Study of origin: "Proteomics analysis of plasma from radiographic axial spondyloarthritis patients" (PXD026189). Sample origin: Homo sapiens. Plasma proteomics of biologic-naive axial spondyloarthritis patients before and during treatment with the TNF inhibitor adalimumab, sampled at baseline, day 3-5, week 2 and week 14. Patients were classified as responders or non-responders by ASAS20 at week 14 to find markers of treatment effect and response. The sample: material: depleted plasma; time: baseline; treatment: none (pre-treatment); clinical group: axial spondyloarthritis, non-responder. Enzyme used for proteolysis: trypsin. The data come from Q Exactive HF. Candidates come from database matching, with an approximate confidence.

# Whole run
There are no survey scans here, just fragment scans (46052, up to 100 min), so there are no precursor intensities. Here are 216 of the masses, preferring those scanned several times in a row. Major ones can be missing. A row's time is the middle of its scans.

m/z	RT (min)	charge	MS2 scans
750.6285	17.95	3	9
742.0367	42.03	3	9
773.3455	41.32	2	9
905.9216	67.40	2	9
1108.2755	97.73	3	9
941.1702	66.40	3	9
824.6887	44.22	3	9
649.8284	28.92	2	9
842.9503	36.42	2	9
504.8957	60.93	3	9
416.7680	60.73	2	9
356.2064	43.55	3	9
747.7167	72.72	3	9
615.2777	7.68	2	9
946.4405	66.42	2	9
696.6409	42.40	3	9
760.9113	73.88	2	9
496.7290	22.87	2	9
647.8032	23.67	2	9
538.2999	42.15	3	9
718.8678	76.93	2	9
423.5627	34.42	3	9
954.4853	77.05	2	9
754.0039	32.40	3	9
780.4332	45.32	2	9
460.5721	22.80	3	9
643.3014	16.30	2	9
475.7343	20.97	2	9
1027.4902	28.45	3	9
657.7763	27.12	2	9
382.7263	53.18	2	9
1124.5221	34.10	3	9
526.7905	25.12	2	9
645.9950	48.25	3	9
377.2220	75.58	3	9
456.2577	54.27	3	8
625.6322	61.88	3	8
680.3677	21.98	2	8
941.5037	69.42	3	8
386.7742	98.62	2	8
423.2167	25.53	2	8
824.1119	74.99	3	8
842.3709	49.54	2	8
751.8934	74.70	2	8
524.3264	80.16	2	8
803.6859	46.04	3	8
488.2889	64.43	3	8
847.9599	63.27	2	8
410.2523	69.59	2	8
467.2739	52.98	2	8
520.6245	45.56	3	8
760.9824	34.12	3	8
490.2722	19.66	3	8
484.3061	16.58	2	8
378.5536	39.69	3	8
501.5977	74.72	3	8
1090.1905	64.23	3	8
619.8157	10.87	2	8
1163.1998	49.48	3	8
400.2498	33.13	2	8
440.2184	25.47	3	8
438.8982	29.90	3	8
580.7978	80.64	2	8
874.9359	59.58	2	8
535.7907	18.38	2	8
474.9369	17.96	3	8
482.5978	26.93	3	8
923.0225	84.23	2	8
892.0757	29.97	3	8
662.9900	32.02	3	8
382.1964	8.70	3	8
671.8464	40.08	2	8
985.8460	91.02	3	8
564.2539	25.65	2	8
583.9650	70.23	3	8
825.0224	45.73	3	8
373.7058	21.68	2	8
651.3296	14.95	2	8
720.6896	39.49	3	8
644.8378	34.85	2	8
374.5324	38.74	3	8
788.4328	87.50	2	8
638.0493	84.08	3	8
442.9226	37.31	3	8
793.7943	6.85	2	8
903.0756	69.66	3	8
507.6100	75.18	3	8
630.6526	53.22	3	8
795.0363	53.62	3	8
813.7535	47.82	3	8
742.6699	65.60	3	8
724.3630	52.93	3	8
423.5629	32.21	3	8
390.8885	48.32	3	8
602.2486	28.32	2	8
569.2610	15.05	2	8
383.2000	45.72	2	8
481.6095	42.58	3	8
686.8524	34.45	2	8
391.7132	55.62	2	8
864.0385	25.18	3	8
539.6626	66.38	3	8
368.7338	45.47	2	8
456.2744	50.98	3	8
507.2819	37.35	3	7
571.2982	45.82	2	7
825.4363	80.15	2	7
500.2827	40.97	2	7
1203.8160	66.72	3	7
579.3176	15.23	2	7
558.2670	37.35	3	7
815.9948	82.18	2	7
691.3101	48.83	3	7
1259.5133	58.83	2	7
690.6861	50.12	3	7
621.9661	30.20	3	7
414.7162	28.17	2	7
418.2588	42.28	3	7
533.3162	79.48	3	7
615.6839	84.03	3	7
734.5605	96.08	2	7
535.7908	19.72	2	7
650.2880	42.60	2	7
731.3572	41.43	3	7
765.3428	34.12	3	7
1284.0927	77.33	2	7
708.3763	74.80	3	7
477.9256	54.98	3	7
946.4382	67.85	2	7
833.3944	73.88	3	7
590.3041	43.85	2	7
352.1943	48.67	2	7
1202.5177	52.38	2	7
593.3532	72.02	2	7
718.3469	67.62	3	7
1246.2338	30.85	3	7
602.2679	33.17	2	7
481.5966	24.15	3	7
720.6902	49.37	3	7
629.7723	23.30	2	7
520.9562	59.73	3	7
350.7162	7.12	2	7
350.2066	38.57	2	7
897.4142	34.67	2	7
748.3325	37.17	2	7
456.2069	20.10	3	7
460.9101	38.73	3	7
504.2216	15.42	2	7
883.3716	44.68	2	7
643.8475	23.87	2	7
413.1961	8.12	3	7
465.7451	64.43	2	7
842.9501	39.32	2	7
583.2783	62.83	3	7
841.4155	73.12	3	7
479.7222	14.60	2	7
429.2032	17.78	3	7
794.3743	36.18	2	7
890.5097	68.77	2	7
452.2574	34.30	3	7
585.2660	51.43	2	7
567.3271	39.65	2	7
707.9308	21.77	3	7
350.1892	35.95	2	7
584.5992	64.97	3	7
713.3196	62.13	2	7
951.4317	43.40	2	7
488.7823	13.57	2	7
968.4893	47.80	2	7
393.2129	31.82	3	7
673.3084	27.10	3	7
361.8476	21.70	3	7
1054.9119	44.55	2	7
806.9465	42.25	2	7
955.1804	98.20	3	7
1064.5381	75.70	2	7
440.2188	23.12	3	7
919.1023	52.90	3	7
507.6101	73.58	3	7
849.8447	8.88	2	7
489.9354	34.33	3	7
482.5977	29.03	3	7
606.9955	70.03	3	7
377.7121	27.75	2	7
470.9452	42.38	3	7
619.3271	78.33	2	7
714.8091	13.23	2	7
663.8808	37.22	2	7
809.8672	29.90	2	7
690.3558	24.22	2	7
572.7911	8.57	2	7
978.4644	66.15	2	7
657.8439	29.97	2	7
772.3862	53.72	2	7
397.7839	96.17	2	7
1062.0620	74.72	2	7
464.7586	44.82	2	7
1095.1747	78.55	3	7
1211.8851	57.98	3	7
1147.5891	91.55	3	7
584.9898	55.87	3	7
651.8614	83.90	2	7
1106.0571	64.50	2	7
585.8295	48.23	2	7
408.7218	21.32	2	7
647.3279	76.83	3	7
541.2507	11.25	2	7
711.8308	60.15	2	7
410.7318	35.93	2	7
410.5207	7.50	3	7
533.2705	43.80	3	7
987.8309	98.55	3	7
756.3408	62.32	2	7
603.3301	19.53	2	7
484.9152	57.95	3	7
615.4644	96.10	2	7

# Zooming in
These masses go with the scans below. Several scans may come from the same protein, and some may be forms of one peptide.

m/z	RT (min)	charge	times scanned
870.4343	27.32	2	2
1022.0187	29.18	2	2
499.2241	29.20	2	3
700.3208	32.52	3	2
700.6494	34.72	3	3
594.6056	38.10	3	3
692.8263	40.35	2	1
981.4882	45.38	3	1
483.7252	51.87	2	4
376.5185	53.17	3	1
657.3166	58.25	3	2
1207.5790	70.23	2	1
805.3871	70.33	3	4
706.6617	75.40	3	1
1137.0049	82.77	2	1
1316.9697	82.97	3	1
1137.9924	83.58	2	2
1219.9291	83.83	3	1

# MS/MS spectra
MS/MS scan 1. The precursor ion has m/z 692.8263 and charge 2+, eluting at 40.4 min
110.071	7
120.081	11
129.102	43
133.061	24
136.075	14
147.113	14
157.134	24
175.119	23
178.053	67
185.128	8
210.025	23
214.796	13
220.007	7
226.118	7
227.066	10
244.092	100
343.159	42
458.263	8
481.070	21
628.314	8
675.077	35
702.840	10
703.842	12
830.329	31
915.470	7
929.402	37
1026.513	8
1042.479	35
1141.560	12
Best hit: DQVLVSC[Carbamidomethyl]DTGYK
Assignment confidence: good
Other contenders: n/a
From: Mannan-binding lectin serine protease 1 (MASP1, P48740)
Ion assignments:
110.071	7	?
120.081	11	?
129.102	43	y1-18
133.061	24	?
136.075	14	imm(Y)
147.113	14	y1
157.134	24	?
175.119	23	?
178.053	67	?
185.128	8	?
210.025	23	?
214.796	13	?
220.007	7	?
226.118	7	?
227.066	10	b2-17
244.092	100	b2
343.159	42	b3
458.263	8	?
481.070	21	?
628.314	8	?
675.077	35	?
702.840	10	?
703.842	12	?
830.329	31	y7
915.470	7	?
929.402	37	y8
1026.513	8	?
1042.479	35	y9
1141.560	12	y10

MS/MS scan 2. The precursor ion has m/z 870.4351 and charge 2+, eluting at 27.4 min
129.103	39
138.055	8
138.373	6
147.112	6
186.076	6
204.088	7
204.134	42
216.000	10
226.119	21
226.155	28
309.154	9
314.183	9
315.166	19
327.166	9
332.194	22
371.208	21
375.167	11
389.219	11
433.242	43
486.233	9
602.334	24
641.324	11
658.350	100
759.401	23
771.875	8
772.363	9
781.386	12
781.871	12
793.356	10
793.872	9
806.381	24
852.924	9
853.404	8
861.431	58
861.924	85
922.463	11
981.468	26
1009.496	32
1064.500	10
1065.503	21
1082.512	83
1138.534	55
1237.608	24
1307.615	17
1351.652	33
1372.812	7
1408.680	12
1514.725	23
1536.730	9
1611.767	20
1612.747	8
Best hit: KPYNVESYTPQTQGK
Assignment confidence: firm
Other contenders: n/a
From: Complement component C8 beta chain (C8B, P07358)
Ion assignments:
129.103	39	y1-18
138.055	8	?
138.373	6	?
147.112	6	y1
186.076	6	?
204.088	7	?
204.134	42	y2
216.000	10	?
226.119	21	int(PQ)
226.155	28	b2
309.154	9	int(TPQ-18)
314.183	9	y3-18
315.166	19	y3-17
327.166	9	int(TPQ)
332.194	22	y3
371.208	21	b3-18
375.167	11	int(PYN)
389.219	11	b3
433.242	43	y4
486.233	9	b4-17
602.334	24	b5
641.324	11	y6-17
658.350	100	y6
759.401	23	y7
771.875	8	?
772.363	9	?
781.386	12	?
781.871	12	?
793.356	10	?
793.872	9	?
806.381	24	y14^2
852.924	9	?
853.404	8	?
861.431	58	precursor-18^2
861.924	85	precursor-17^2
922.463	11	y8
981.468	26	b8
1009.496	32	y9
1064.500	10	b9-18
1065.503	21	b9-17
1082.512	83	b9
1138.534	55	y10
1237.608	24	y11
1307.615	17	b11
1351.652	33	y12
1372.812	7	?
1408.680	12	b12
1514.725	23	y13
1536.730	9	b13
1611.767	20	y14
1612.747	8	?

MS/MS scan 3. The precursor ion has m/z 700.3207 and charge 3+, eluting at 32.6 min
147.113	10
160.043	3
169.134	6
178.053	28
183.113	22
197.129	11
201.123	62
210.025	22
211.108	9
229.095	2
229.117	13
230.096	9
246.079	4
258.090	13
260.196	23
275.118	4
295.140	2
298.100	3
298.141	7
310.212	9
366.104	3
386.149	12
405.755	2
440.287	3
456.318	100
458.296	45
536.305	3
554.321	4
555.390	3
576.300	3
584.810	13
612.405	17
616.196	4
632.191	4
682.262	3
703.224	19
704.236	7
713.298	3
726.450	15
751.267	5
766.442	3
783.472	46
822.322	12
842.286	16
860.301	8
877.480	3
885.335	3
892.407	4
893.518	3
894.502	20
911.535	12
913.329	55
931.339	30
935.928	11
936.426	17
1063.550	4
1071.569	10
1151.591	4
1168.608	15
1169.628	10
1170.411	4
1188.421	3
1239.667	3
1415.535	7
Best hit: EVSSC[Carbamidomethyl]HC[Carbamidomethyl]APC[Carbamidomethyl]QGNGVPVLK
Assignment confidence: firm
Other contenders: n/a
From: Complement component C8 beta chain (C8B, P07358)
Ion assignments:
147.113	10	y1
160.043	3	?
169.134	6	int(VP-28)
178.053	28	?
183.113	22	?
197.129	11	int(VP)
201.123	62	a2
210.025	22	?
211.108	9	b2-18
229.095	2	int(GNG)
229.117	13	b2
230.096	9	int(PC[Carbamidomethyl]-28)
246.079	4	?
258.090	13	int(PC[Carbamidomethyl])
260.196	23	y2
275.118	4	?
295.140	2	?
298.100	3	?
298.141	7	b3-18
310.212	9	int(PVL)
366.104	3	?
386.149	12	int(PC[Carbamidomethyl]Q)
405.755	2	?
440.287	3	?
456.318	100	y4
458.296	45	?
536.305	3	?
554.321	4	?
555.390	3	y5
576.300	3	y11-17^2
584.810	13	y11^2
612.405	17	y6
616.196	4	?
632.191	4	?
682.262	3	b6-18
703.224	19	?
704.236	7	?
713.298	3	?
726.450	15	y7
751.267	5	?
766.442	3	y8-17
783.472	46	y8
822.322	12	b15^2
842.286	16	b7-18
860.301	8	b7
877.480	3	?
885.335	3	?
892.407	4	y16^2
893.518	3	?
894.502	20	y9-17
911.535	12	y9
913.329	55	b8-18
931.339	30	b8
935.928	11	y17^2
936.426	17	y17^2 iso1
1063.550	4	?
1071.569	10	y10
1151.591	4	y11-17
1168.608	15	y11
1169.628	10	?
1170.411	4	b10-18
1188.421	3	b10
1239.667	3	y12
1415.535	7	?

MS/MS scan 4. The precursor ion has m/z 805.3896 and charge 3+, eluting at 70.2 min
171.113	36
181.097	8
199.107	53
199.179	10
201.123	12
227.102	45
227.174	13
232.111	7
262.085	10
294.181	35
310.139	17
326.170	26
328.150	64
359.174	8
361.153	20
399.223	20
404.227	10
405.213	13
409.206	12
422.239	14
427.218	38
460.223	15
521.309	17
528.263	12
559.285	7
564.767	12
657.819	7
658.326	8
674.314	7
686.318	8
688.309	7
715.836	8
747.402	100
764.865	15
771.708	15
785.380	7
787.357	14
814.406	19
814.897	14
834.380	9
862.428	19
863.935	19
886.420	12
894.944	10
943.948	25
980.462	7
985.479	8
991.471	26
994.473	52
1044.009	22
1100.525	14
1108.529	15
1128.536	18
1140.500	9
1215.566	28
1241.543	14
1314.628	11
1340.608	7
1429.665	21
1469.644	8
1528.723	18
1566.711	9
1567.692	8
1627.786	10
Best hit: TPEVTC[Carbamidomethyl]VVVDVSHEDPEVQFK
Assignment confidence: firm
Other contenders: n/a
From: Immunoglobulin heavy constant gamma 3 (IGHG3, P01860)
Ion assignments:
171.113	36	a2
181.097	8	b2-18
199.107	53	b2
199.179	10	?
201.123	12	int(VT)
227.102	45	int(PE)
227.174	13	?
232.111	7	?
262.085	10	int(TC[Carbamidomethyl])
294.181	35	y2
310.139	17	b3-18
326.170	26	int(PEV)
328.150	64	b3
359.174	8	int(C[Carbamidomethyl]VV)
361.153	20	int(VTC[Carbamidomethyl])
399.223	20	a4
404.227	10	y3-18
405.213	13	y3-17
409.206	12	b4-18
422.239	14	y3
427.218	38	b4
460.223	15	int(VTC[Carbamidomethyl]V)
521.309	17	y4
528.263	12	b5
559.285	7	?
564.767	12	y9^2
657.819	7	y11^2
658.326	8	y11^2 iso1
674.314	7	?
686.318	8	int(PEVTC[Carbamidomethyl]V)
688.309	7	?
715.836	8	?
747.402	100	y6
764.865	15	y13^2
771.708	15	y20^3
785.380	7	?
787.357	14	b7
814.406	19	y14^2
814.897	14	?
834.380	9	b15^2
862.428	19	y7
863.935	19	y15^2
886.420	12	?
894.944	10	?
943.948	25	y16^2
980.462	7	?
985.479	8	?
991.471	26	y8
994.473	52	y17^2
1044.009	22	y18^2
1100.525	14	b10
1108.529	15	y19^2
1128.536	18	y9
1140.500	9	?
1215.566	28	y10
1241.543	14	?
1314.628	11	y11
1340.608	7	?
1429.665	21	y12
1469.644	8	?
1528.723	18	y13
1566.711	9	?
1567.692	8	?
1627.786	10	y14

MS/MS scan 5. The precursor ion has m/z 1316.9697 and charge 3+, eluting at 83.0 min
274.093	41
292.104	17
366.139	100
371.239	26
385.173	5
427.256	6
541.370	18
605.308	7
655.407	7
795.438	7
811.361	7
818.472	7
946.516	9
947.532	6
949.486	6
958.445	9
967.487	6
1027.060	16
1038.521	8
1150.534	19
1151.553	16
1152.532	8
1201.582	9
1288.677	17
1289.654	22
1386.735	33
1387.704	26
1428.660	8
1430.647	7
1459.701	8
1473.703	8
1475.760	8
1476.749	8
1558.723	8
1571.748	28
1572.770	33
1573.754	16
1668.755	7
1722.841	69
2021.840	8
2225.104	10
Best hit: GGASEHITTLAYQELPTADLM[Oxidation]QEWGDAVQ[Deamidated]YNPAIIK via the M+1 peak
Assignment confidence: fair
Other contenders: GGASEHITTLAYQ[Deamidated]ELPTADLM[Oxidation]QEWGDAVQ[Deamidated]YNPAIIK - speculative; GGASEHITTLAYQELPTADLM[Oxidation]Q[Deamidated]EWGDAVQ[Deamidated]YNPAIIK - speculative
From: Complement component C8 beta chain (C8B, P07358)
Ion assignments (top candidate):
274.093	41	?
292.104	17	?
366.139	100	?
371.239	26	?
385.173	5	?
427.256	6	?
541.370	18	y5
605.308	7	?
655.407	7	y6
795.438	7	?
811.361	7	?
818.472	7	y7
946.516	9	?
947.532	6	y8
949.486	6	b10-18
958.445	9	?
967.487	6	b10
1027.060	16	?
1038.521	8	b11
1150.534	19	?
1151.553	16	?
1152.532	8	?
1201.582	9	b12
1288.677	17	?
1289.654	22	y12
1386.735	33	?
1387.704	26	?
1428.660	8	?
1430.647	7	?
1459.701	8	?
1473.703	8	?
1475.760	8	y13
1476.749	8	?
1558.723	8	?
1571.748	28	b15
1572.770	33	?
1573.754	16	?
1668.755	7	?
1722.841	69	?
2021.840	8	?
2225.104	10	?

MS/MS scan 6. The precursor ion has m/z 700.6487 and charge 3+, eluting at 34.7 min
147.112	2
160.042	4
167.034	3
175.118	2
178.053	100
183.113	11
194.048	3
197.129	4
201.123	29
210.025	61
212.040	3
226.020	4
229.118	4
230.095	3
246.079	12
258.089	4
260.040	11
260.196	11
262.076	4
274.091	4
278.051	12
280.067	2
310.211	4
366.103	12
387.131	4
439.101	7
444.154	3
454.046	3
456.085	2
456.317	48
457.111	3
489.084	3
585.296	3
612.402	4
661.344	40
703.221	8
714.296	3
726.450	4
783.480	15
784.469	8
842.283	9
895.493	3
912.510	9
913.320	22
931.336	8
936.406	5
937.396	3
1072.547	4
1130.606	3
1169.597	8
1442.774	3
Relative to scan 3, the neutral mass is about 0.98 Da heavier. The peaks in common include scan 3's b2, b8, y1, y2, y4, y6 and y7. Moved by the same mass, divided by the ion's charge: that scan's y9 to 912.510, y10 to 1072.547, y11 to 1169.597, y11^2 to 585.296, y17^2 to 936.406.
Best hit: EVSSC[Carbamidomethyl]HC[Carbamidomethyl]APC[Carbamidomethyl]Q[Deamidated]GNGVPVLK
Assignment confidence: firm
Other contenders: n/a
From: Complement component C8 beta chain (C8B, P07358)
Ion assignments:
147.112	2	y1
160.042	4	?
167.034	3	?
175.118	2	?
178.053	100	?
183.113	11	?
194.048	3	?
197.129	4	?
201.123	29	a2
210.025	61	?
212.040	3	?
226.020	4	?
229.118	4	b2
230.095	3	?
246.079	12	?
258.089	4	?
260.040	11	?
260.196	11	y2
262.076	4	?
274.091	4	?
278.051	12	?
280.067	2	?
310.211	4	int(PVL)
366.103	12	?
387.131	4	int(PC[Carbamidomethyl]Q[Deamidated])
439.101	7	?
444.154	3	int(PC[Carbamidomethyl]Q[Deamidated]G)
454.046	3	?
456.085	2	?
456.317	48	y4
457.111	3	?
489.084	3	?
585.296	3	y11^2
612.402	4	y6
661.344	40	?
703.221	8	?
714.296	3	?
726.450	4	y7
783.480	15	?
784.469	8	?
842.283	9	b7-18
895.493	3	y9-17
912.510	9	y9
913.320	22	b8-18
931.336	8	b8
936.406	5	y17^2
937.396	3	?
1072.547	4	y10
1130.606	3	?
1169.597	8	y11
1442.774	3	?

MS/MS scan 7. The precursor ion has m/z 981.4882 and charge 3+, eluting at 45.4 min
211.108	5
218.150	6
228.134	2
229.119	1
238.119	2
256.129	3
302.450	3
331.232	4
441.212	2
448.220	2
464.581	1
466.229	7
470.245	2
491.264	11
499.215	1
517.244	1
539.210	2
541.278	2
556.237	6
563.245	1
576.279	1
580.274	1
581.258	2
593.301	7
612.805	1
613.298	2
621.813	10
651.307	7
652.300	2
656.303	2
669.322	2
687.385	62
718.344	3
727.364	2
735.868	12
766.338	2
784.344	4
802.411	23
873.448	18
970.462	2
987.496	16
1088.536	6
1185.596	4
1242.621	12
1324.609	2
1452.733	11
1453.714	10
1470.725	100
Best hit: no reliable match

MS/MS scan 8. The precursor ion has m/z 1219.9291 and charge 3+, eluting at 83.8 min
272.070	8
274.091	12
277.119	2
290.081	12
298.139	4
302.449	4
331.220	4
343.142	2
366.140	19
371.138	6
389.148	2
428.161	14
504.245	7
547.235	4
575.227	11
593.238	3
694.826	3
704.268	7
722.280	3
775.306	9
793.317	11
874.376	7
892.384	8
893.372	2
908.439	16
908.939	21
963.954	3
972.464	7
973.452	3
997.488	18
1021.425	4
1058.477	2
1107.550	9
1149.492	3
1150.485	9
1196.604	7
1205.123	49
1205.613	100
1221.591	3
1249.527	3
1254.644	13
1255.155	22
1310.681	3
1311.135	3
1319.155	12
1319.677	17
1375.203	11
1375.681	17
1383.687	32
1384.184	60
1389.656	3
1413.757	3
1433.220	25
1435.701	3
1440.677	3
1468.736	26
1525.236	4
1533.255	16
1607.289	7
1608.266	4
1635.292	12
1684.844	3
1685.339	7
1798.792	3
Best hit: EC[Carbamidomethyl]VGFEAVQ[Deamidated]EVPVGLVQPASATLYDYYNPERR
Assignment confidence: good
Other contenders: n/a
From: Complement C4-A (C4A, P0C0L4) (or a close relative)
Ion assignments:
272.070	8	b2-18
274.091	12	?
277.119	2	int(FE)
290.081	12	b2
298.139	4	?
302.449	4	?
331.220	4	y2
343.142	2	?
366.140	19	?
371.138	6	b3-18
389.148	2	b3
428.161	14	b4-18
504.245	7	?
547.235	4	?
575.227	11	b5-18
593.238	3	b5
694.826	3	y10^2
704.268	7	b6-18
722.280	3	b6
775.306	9	b7-18
793.317	11	b7
874.376	7	b8-18
892.384	8	b8
893.372	2	?
908.439	16	y15^2
908.939	21	y15^2 iso1
963.954	3	y16-17^2
972.464	7	y16^2
973.452	3	?
997.488	18	y7
1021.425	4	b9
1058.477	2	?
1107.550	9	?
1149.492	3	?
1150.485	9	b10
1196.604	7	y21-17^2
1205.123	49	y21^2
1205.613	100	?
1221.591	3	?
1249.527	3	b11
1254.644	13	y22^2
1255.155	22	y22^2 iso1
1310.681	3	?
1311.135	3	?
1319.155	12	y23^2
1319.677	17	?
1375.203	11	?
1375.681	17	?
1383.687	32	y24^2
1384.184	60	y24^2 iso1
1389.656	3	?
1413.757	3	?
1433.220	25	y25^2
1435.701	3	?
1440.677	3	?
1468.736	26	y26^2
1525.236	4	?
1533.255	16	y27^2
1607.289	7	?
1608.266	4	?
1635.292	12	y29^2
1684.844	3	y30^2
1685.339	7	y30^2 iso1
1798.792	3	?

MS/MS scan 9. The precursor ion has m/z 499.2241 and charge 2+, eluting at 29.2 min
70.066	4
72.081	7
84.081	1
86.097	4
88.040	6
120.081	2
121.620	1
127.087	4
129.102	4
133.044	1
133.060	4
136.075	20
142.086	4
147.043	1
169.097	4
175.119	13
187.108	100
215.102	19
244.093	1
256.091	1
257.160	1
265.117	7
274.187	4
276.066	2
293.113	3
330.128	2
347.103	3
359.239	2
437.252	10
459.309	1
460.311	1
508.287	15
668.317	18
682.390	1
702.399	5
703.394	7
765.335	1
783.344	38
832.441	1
Best hit: DVDC[Carbamidomethyl]AYVR
Assignment confidence: firm
Other contenders: n/a
Ion assignments:
70.066	4	?
72.081	7	imm(V)
84.081	1	?
86.097	4	?
88.040	6	a1
120.081	2	?
121.620	1	?
127.087	4	?
129.102	4	?
133.044	1	imm(C(cam))
133.060	4	?
136.075	20	imm(Y)
142.086	4	?
147.043	1	?
169.097	4	?
175.119	13	y1
187.108	100	a2
215.102	19	b2
244.093	1	?
256.091	1	?
257.160	1	y2-17
265.117	7	?
274.187	4	y2
276.066	2	int(DC[Carbamidomethyl])
293.113	3	?
330.128	2	b3
347.103	3	int(DC[Carbamidomethyl]A)
359.239	2	?
437.252	10	y3
459.309	1	?
460.311	1	?
508.287	15	y4
668.317	18	y5
682.390	1	?
702.399	5	?
703.394	7	?
765.335	1	y6-18
783.344	38	y6
832.441	1	?

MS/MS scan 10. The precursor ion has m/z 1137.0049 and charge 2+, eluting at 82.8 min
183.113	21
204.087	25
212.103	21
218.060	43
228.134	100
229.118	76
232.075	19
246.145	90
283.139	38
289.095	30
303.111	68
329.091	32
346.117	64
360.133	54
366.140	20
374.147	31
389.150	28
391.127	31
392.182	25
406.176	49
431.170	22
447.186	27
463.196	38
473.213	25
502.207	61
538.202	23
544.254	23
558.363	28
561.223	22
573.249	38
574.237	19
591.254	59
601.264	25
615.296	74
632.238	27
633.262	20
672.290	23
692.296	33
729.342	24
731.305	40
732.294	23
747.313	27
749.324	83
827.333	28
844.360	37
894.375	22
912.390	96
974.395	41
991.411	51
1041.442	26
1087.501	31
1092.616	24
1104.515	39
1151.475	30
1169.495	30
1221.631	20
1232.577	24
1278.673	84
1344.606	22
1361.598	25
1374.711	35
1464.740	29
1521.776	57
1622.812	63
Best hit: AAC[Carbamidomethyl]AQLNDFLQEYGTQGC[Carbamidomethyl]QV
Assignment confidence: firm
Other contenders: n/a
From: Complement C4-A (C4A, P0C0L4) (or a close relative)
Ion assignments:
183.113	21	?
204.087	25	?
212.103	21	?
218.060	43	int(GC[Carbamidomethyl])
228.134	100	y2-18
229.118	76	y2-17
232.075	19	int(AC[Carbamidomethyl])
246.145	90	y2
283.139	38	?
289.095	30	int(C[Carbamidomethyl]Q)
303.111	68	b3
329.091	32	?
346.117	64	int(QGC[Carbamidomethyl])
360.133	54	int(C[Carbamidomethyl]AQ)
366.140	20	?
374.147	31	b4
389.150	28	y3-17
391.127	31	?
392.182	25	?
406.176	49	y3
431.170	22	int(AC[Carbamidomethyl]AQ)
447.186	27	?
463.196	38	y4
473.213	25	int(C[Carbamidomethyl]AQL)
502.207	61	b5
538.202	23	?
544.254	23	?
558.363	28	?
561.223	22	?
573.249	38	?
574.237	19	y5-17
591.254	59	y5
601.264	25	?
615.296	74	b6
632.238	27	?
633.262	20	?
672.290	23	?
692.296	33	y6
729.342	24	b7
731.305	40	y7-18
732.294	23	y7-17
747.313	27	?
749.324	83	y7
827.333	28	b8-17
844.360	37	b8
894.375	22	y8-18
912.390	96	y8
974.395	41	b9-17
991.411	51	b9
1041.442	26	y9
1087.501	31	b10-17
1092.616	24	?
1104.515	39	b10
1151.475	30	y10-18
1169.495	30	y10
1221.631	20	?
1232.577	24	b11
1278.673	84	?
1344.606	22	b12-17
1361.598	25	b12
1374.711	35	?
1464.740	29	?
1521.776	57	?
1622.812	63	?

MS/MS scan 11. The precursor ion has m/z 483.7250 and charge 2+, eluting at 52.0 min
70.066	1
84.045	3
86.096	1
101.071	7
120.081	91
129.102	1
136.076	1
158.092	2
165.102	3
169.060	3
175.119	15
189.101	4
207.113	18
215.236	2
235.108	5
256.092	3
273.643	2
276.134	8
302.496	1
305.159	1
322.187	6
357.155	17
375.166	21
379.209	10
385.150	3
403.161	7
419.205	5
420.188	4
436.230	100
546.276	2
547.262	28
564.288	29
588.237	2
Best hit: [Gln->pyro-Glu]-QGSFQGGFR
Assignment confidence: firm
Other contenders: n/a
From: Complement C4-A (C4A, P0C0L4) (or a close relative)
Ion assignments:
70.066	1	?
84.045	3	a1
86.096	1	?
101.071	7	imm(Q)
120.081	91	imm(F)
129.102	1	?
136.076	1	?
158.092	2	y1-17
165.102	3	?
169.060	3	b2
175.119	15	y1
189.101	4	?
207.113	18	int(SF-28)
215.236	2	?
235.108	5	int(SF)
256.092	3	b3
273.643	2	?
276.134	8	int(FQ)
302.496	1	?
305.159	1	y2-17
322.187	6	y2
357.155	17	?
375.166	21	a4
379.209	10	y3
385.150	3	b4-18
403.161	7	b4
419.205	5	y4-17
420.188	4	int(GSFQ)
436.230	100	y4
546.276	2	?
547.262	28	y5-17
564.288	29	y5
588.237	2	b6

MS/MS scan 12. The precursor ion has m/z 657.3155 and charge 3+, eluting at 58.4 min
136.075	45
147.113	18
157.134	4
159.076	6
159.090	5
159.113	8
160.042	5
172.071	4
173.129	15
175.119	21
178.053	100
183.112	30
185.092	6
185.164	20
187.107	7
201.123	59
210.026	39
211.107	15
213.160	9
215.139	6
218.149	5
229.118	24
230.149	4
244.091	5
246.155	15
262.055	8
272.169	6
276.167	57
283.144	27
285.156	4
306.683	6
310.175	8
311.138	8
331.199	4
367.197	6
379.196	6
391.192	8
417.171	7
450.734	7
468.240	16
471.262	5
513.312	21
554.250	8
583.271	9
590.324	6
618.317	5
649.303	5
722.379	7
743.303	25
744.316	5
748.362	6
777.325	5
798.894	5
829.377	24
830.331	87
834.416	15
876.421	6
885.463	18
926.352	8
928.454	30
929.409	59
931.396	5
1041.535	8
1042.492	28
Against scan 1, this peptide measures about 585.29 Da heavier. Recurring here: that scan's y1, y7, y8 and y9. Moved by the same mass: scan 1's b2 to 829.377 (b6 here), b3 to 928.454 (b7 here).
Best hit: YFFKDQVLVSC[Carbamidomethyl]DTGYK
Assignment confidence: firm
Other contenders: n/a
From: Mannan-binding lectin serine protease 1 (MASP1, P48740)
Ion assignments:
136.075	45	imm(Y)
147.113	18	y1
157.134	4	?
159.076	6	?
159.090	5	?
159.113	8	?
160.042	5	?
172.071	4	?
173.129	15	?
175.119	21	?
178.053	100	?
183.112	30	?
185.092	6	?
185.164	20	?
187.107	7	?
201.123	59	?
210.026	39	?
211.107	15	?
213.160	9	?
215.139	6	?
218.149	5	?
229.118	24	?
230.149	4	?
244.091	5	?
246.155	15	?
262.055	8	?
272.169	6	?
276.167	57	?
283.144	27	a2
285.156	4	?
306.683	6	?
310.175	8	y2
311.138	8	b2
331.199	4	?
367.197	6	y3
379.196	6	?
391.192	8	?
417.171	7	?
450.734	7	?
468.240	16	y4
471.262	5	?
513.312	21	?
554.250	8	?
583.271	9	y5
590.324	6	?
618.317	5	?
649.303	5	?
722.379	7	?
743.303	25	y6
744.316	5	?
748.362	6	y13-17^2
777.325	5	?
798.894	5	?
829.377	24	b6
830.331	87	y7
834.416	15	?
876.421	6	?
885.463	18	?
926.352	8	?
928.454	30	b7
929.409	59	y8
931.396	5	?
1041.535	8	b8
1042.492	28	y9

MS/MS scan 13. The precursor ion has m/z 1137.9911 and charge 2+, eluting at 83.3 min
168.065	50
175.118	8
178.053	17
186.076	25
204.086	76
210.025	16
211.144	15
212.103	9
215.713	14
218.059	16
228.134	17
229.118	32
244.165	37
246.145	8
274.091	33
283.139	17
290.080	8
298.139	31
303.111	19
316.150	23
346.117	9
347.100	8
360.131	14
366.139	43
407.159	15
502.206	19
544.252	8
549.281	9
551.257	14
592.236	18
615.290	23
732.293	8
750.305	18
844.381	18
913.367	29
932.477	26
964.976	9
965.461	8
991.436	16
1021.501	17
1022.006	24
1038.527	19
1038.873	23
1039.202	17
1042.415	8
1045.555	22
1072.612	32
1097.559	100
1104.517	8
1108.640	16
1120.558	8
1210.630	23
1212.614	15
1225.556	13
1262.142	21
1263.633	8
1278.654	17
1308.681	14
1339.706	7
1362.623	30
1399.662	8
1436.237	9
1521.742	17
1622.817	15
Compared with scan 10, this peptide measures about 1.97 Da heavier. Recurring here: scan 10's b3, b5, b6, b10 and y2.
Best hit: AAC[Carbamidomethyl]AQLNDFLQ[Deamidated]EYGTQ[Deamidated]GC[Carbamidomethyl]QV
Assignment confidence: tentative
Other contenders: AAC[Carbamidomethyl]AQLNDFLQEYGTQGC[Carbamidomethyl]Q[Deamidated]V via the M+1 peak - speculative
From: Complement C4-A (C4A, P0C0L4) (or a close relative)
Ion assignments (top candidate):
168.065	50	?
175.118	8	?
178.053	17	?
186.076	25	?
204.086	76	?
210.025	16	?
211.144	15	?
212.103	9	?
215.713	14	?
218.059	16	?
228.134	17	y2-18
229.118	32	y2-17
244.165	37	?
246.145	8	y2
274.091	33	?
283.139	17	?
290.080	8	?
298.139	31	?
303.111	19	b3
316.150	23	?
346.117	9	?
347.100	8	?
360.131	14	?
366.139	43	?
407.159	15	?
502.206	19	b5
544.252	8	?
549.281	9	?
551.257	14	?
592.236	18	y5
615.290	23	b6
732.293	8	y7-18
750.305	18	y7
844.381	18	?
913.367	29	y8
932.477	26	?
964.976	9	?
965.461	8	?
991.436	16	b9
1021.501	17	?
1022.006	24	?
1038.527	19	?
1038.873	23	?
1039.202	17	?
1042.415	8	y9
1045.555	22	?
1072.612	32	?
1097.559	100	?
1104.517	8	b10
1108.640	16	?
1120.558	8	?
1210.630	23	?
1212.614	15	?
1225.556	13	?
1262.142	21	?
1263.633	8	?
1278.654	17	?
1308.681	14	?
1339.706	7	?
1362.623	30	?
1399.662	8	?
1436.237	9	?
1521.742	17	?
1622.817	15	?

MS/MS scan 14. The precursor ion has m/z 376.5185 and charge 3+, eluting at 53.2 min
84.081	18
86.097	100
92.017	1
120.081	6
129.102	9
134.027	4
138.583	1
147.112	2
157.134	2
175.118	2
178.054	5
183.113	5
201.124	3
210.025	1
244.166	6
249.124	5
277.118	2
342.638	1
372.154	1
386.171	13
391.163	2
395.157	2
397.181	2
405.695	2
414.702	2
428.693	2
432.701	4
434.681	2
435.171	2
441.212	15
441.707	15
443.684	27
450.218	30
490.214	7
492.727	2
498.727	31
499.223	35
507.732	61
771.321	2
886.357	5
Best hit: LKDMNYSEK
Assignment confidence: good
Other contenders: n/a
From: Cilia- and flagella-associated protein 57 (CFAP57, Q96MR6)
Ion assignments:
84.081	18	imm(K-17)
86.097	100	imm(L/I)
92.017	1	?
120.081	6	?
129.102	9	y1-18
134.027	4	?
138.583	1	y2^2
147.112	2	y1
157.134	2	?
175.118	2	?
178.054	5	?
183.113	5	?
201.124	3	?
210.025	1	?
244.166	6	?
249.124	5	?
277.118	2	?
342.638	1	?
372.154	1	?
386.171	13	y6^2
391.163	2	?
395.157	2	?
397.181	2	?
405.695	2	?
414.702	2	?
428.693	2	?
432.701	4	?
434.681	2	y7-18^2
435.171	2	y7-17^2
441.212	15	?
441.707	15	?
443.684	27	y7^2
450.218	30	?
490.214	7	?
492.727	2	?
498.727	31	y8-18^2
499.223	35	y8-17^2
507.732	61	y8^2
771.321	2	?
886.357	5	y7

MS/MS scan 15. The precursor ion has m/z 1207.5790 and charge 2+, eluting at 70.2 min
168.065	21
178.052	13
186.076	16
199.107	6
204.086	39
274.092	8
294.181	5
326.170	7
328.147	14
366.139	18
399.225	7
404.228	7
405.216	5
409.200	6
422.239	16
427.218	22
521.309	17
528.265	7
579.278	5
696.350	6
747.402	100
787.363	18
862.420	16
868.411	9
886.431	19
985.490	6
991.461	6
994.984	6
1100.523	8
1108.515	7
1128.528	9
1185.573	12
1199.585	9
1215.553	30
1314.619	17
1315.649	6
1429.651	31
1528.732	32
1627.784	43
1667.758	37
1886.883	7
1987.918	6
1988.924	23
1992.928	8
Same neutral mass as scan 4, in a different charge state and at about the same time. Shared peaks include scan 4's y8, y9, y10, y11, y12, y13, y14 and y19^2.
Best hit: TPEVTC[Carbamidomethyl]VVVDVSHEDPEVQFK
Assignment confidence: firm
Other contenders: n/a
From: Immunoglobulin heavy constant gamma 3 (IGHG3, P01860)
Ion assignments:
168.065	21	?
178.052	13	?
186.076	16	?
199.107	6	b2
204.086	39	?
274.092	8	?
294.181	5	y2
326.170	7	int(PEV)
328.147	14	b3
366.139	18	?
399.225	7	a4
404.228	7	y3-18
405.216	5	y3-17
409.200	6	b4-18
422.239	16	y3
427.218	22	b4
521.309	17	y4
528.265	7	b5
579.278	5	?
696.350	6	?
747.402	100	y6
787.363	18	b7
862.420	16	y7
868.411	9	b8-18
886.431	19	b8
985.490	6	b9
991.461	6	y8
994.984	6	?
1100.523	8	b10
1108.515	7	y19^2
1128.528	9	y9
1185.573	12	?
1199.585	9	b11
1215.553	30	y10
1314.619	17	y11
1315.649	6	?
1429.651	31	y12
1528.732	32	y13
1627.784	43	y14
1667.758	37	b15
1886.883	7	y16
1987.918	6	y17
1988.924	23	?
1992.928	8	b18

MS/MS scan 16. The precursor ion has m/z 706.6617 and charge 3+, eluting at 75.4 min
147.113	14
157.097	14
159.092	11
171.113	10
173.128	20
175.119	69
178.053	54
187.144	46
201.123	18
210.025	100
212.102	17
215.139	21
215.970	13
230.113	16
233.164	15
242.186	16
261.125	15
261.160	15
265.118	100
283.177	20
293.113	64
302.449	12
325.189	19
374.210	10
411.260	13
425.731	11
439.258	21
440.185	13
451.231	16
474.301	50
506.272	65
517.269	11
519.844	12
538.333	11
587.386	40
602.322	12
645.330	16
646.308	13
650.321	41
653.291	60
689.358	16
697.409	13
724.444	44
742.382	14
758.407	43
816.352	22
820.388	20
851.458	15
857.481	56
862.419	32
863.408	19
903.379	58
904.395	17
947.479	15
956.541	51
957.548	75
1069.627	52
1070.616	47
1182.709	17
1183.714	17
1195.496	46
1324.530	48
Best hit: YEFILKEYESYSDFER
Assignment confidence: firm
Other contenders: n/a
From: Complement component C8 beta chain (C8B, P07358)
Ion assignments:
147.113	14	?
157.097	14	?
159.092	11	?
171.113	10	?
173.128	20	?
175.119	69	y1
178.053	54	?
187.144	46	?
201.123	18	?
210.025	100	?
212.102	17	?
215.139	21	?
215.970	13	?
230.113	16	?
233.164	15	?
242.186	16	?
261.125	15	?
261.160	15	?
265.118	100	a2
283.177	20	?
293.113	64	b2
302.449	12	?
325.189	19	?
374.210	10	?
411.260	13	?
425.731	11	?
439.258	21	?
440.185	13	b3
451.231	16	y3
474.301	50	?
506.272	65	?
517.269	11	?
519.844	12	?
538.333	11	?
587.386	40	?
602.322	12	?
645.330	16	?
646.308	13	?
650.321	41	?
653.291	60	y5
689.358	16	?
697.409	13	?
724.444	44	?
742.382	14	?
758.407	43	?
816.352	22	y6
820.388	20	?
851.458	15	?
857.481	56	?
862.419	32	?
863.408	19	?
903.379	58	y7
904.395	17	?
947.479	15	?
956.541	51	?
957.548	75	?
1069.627	52	?
1070.616	47	?
1182.709	17	?
1183.714	17	?
1195.496	46	y9
1324.530	48	y10

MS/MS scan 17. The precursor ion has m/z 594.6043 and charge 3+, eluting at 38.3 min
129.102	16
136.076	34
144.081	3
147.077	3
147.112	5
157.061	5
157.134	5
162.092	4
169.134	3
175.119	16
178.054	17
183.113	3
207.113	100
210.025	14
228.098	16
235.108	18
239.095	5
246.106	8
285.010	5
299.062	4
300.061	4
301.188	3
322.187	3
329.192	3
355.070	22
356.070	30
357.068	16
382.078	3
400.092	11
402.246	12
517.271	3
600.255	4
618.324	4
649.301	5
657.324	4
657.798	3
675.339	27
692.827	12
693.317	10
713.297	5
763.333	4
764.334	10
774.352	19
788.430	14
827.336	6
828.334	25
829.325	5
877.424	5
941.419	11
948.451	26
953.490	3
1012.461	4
Best hit: SFYANNHC[Carbamidomethyl]IGTDLNR
Assignment confidence: firm
Other contenders: n/a
From: Carboxypeptidase B2 (CPB2, Q96IY4)
Ion assignments:
129.102	16	?
136.076	34	imm(Y)
144.081	3	?
147.077	3	?
147.112	5	?
157.061	5	?
157.134	5	?
162.092	4	?
169.134	3	?
175.119	16	y1
178.054	17	?
183.113	3	?
207.113	100	a2
210.025	14	?
228.098	16	?
235.108	18	b2
239.095	5	?
246.106	8	?
285.010	5	?
299.062	4	?
300.061	4	?
301.188	3	?
322.187	3	?
329.192	3	?
355.070	22	?
356.070	30	?
357.068	16	?
382.078	3	?
400.092	11	?
402.246	12	y3
517.271	3	y4
600.255	4	?
618.324	4	y5
649.301	5	?
657.324	4	y6-18
657.798	3	?
675.339	27	y6
692.827	12	y12^2
693.317	10	?
713.297	5	?
763.333	4	?
764.334	10	?
774.352	19	y13^2
788.430	14	y7
827.336	6	?
828.334	25	?
829.325	5	?
877.424	5	?
941.419	11	?
948.451	26	y8
953.490	3	?
1012.461	4	?

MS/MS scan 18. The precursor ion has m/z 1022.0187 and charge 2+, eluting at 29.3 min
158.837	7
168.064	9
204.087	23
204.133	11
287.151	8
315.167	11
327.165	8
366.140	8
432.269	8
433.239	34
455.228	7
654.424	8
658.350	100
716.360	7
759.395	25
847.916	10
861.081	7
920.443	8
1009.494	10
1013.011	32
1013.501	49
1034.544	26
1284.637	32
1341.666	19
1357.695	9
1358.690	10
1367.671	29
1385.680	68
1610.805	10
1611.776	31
Against scan 2, this peptide measures about 303.17 Da heavier. Recurring here: scan 2's y2, y4, y6, y7, y9 and y14. Shifted by that mass: scan 2's b8 to 1284.637 (b10 here), b9 to 1385.680 (b11 here), b11 to 1610.805 (b13 here).
Best hit: FRKPYNVESYTPQTQGK
Assignment confidence: good
Other contenders: n/a
From: Complement component C8 beta chain (C8B, P07358)
Ion assignments:
158.837	7	?
168.064	9	?
204.087	23	?
204.133	11	y2
287.151	8	b2-17
315.167	11	y3-17
327.165	8	int(TPQ)
366.140	8	?
432.269	8	b3
433.239	34	y4
455.228	7	?
654.424	8	?
658.350	100	y6
716.360	7	?
759.395	25	y7
847.916	10	b14-17^2
861.081	7	?
920.443	8	b15^2
1009.494	10	y9
1013.011	32	precursor-18^2
1013.501	49	precursor-17^2
1034.544	26	b8
1284.637	32	b10
1341.666	19	?
1357.695	9	a11
1358.690	10	a11 iso1
1367.671	29	b11-18
1385.680	68	b11
1610.805	10	b13
1611.776	31	y14

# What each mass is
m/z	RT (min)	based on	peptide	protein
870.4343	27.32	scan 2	KPYNVESYTPQTQGK	C8B
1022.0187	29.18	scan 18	FRKPYNVESYTPQTQGK	C8B
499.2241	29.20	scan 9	DVDC[Carbamidomethyl]AYVR	-
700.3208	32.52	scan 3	EVSSC[Carbamidomethyl]HC[Carbamidomethyl]APC[Carbamidomethyl]QGNGVPVLK	C8B
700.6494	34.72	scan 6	EVSSC[Carbamidomethyl]HC[Carbamidomethyl]APC[Carbamidomethyl]Q[Deamidated]GNGVPVLK	C8B
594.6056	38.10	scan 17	SFYANNHC[Carbamidomethyl]IGTDLNR	CPB2
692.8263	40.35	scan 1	DQVLVSC[Carbamidomethyl]DTGYK	MASP1
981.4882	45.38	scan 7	unlabelled	-
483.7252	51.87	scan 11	[Gln->pyro-Glu]-QGSFQGGFR	C4A (or a close relative)
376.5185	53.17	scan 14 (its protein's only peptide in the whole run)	LKDMNYSEK	CFAP57 (rests on one peptide)
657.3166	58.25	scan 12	YFFKDQVLVSC[Carbamidomethyl]DTGYK	MASP1
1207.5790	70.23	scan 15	TPEVTC[Carbamidomethyl]VVVDVSHEDPEVQFK	IGHG3
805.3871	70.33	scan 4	TPEVTC[Carbamidomethyl]VVVDVSHEDPEVQFK	IGHG3
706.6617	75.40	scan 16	YEFILKEYESYSDFER	C8B
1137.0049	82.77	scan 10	AAC[Carbamidomethyl]AQLNDFLQEYGTQGC[Carbamidomethyl]QV	C4A (or a close relative)
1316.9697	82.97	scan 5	GGASEHITTLAYQELPTADLM[Oxidation]QEWGDAVQ[Deamidated]YNPAIIK via the M+1 peak (modification uncertain)	C8B
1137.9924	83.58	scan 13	AAC[Carbamidomethyl]AQLNDFLQ[Deamidated]EYGTQ[Deamidated]GC[Carbamidomethyl]QV (modification uncertain)	C4A (or a close relative)
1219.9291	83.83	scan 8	EC[Carbamidomethyl]VGFEAVQ[Deamidated]EVPVGLVQPASATLYDYYNPERR	C4A (or a close relative)

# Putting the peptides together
- Scans 1 and 12: 2 peptides of Mannan-binding lectin serine protease 1 (MASP1, P48740). These scans cover residues 319-334 of its 699 residues.
- Scans 2, 3, 5, 6, 16 and 18: 5 peptides of Complement component C8 beta chain (C8B, P07358). These scans cover residues 210-242, 429-464 and 499-517 of its 591 residues.
- Scans 8, 10, 11 and 13: 3 peptides of Complement C4-A (C4A, P0C0L4). These scans cover residues 1292-1300, 1534-1565 and 1725-1744 of its 1744 residues. Each could also come from a close relative.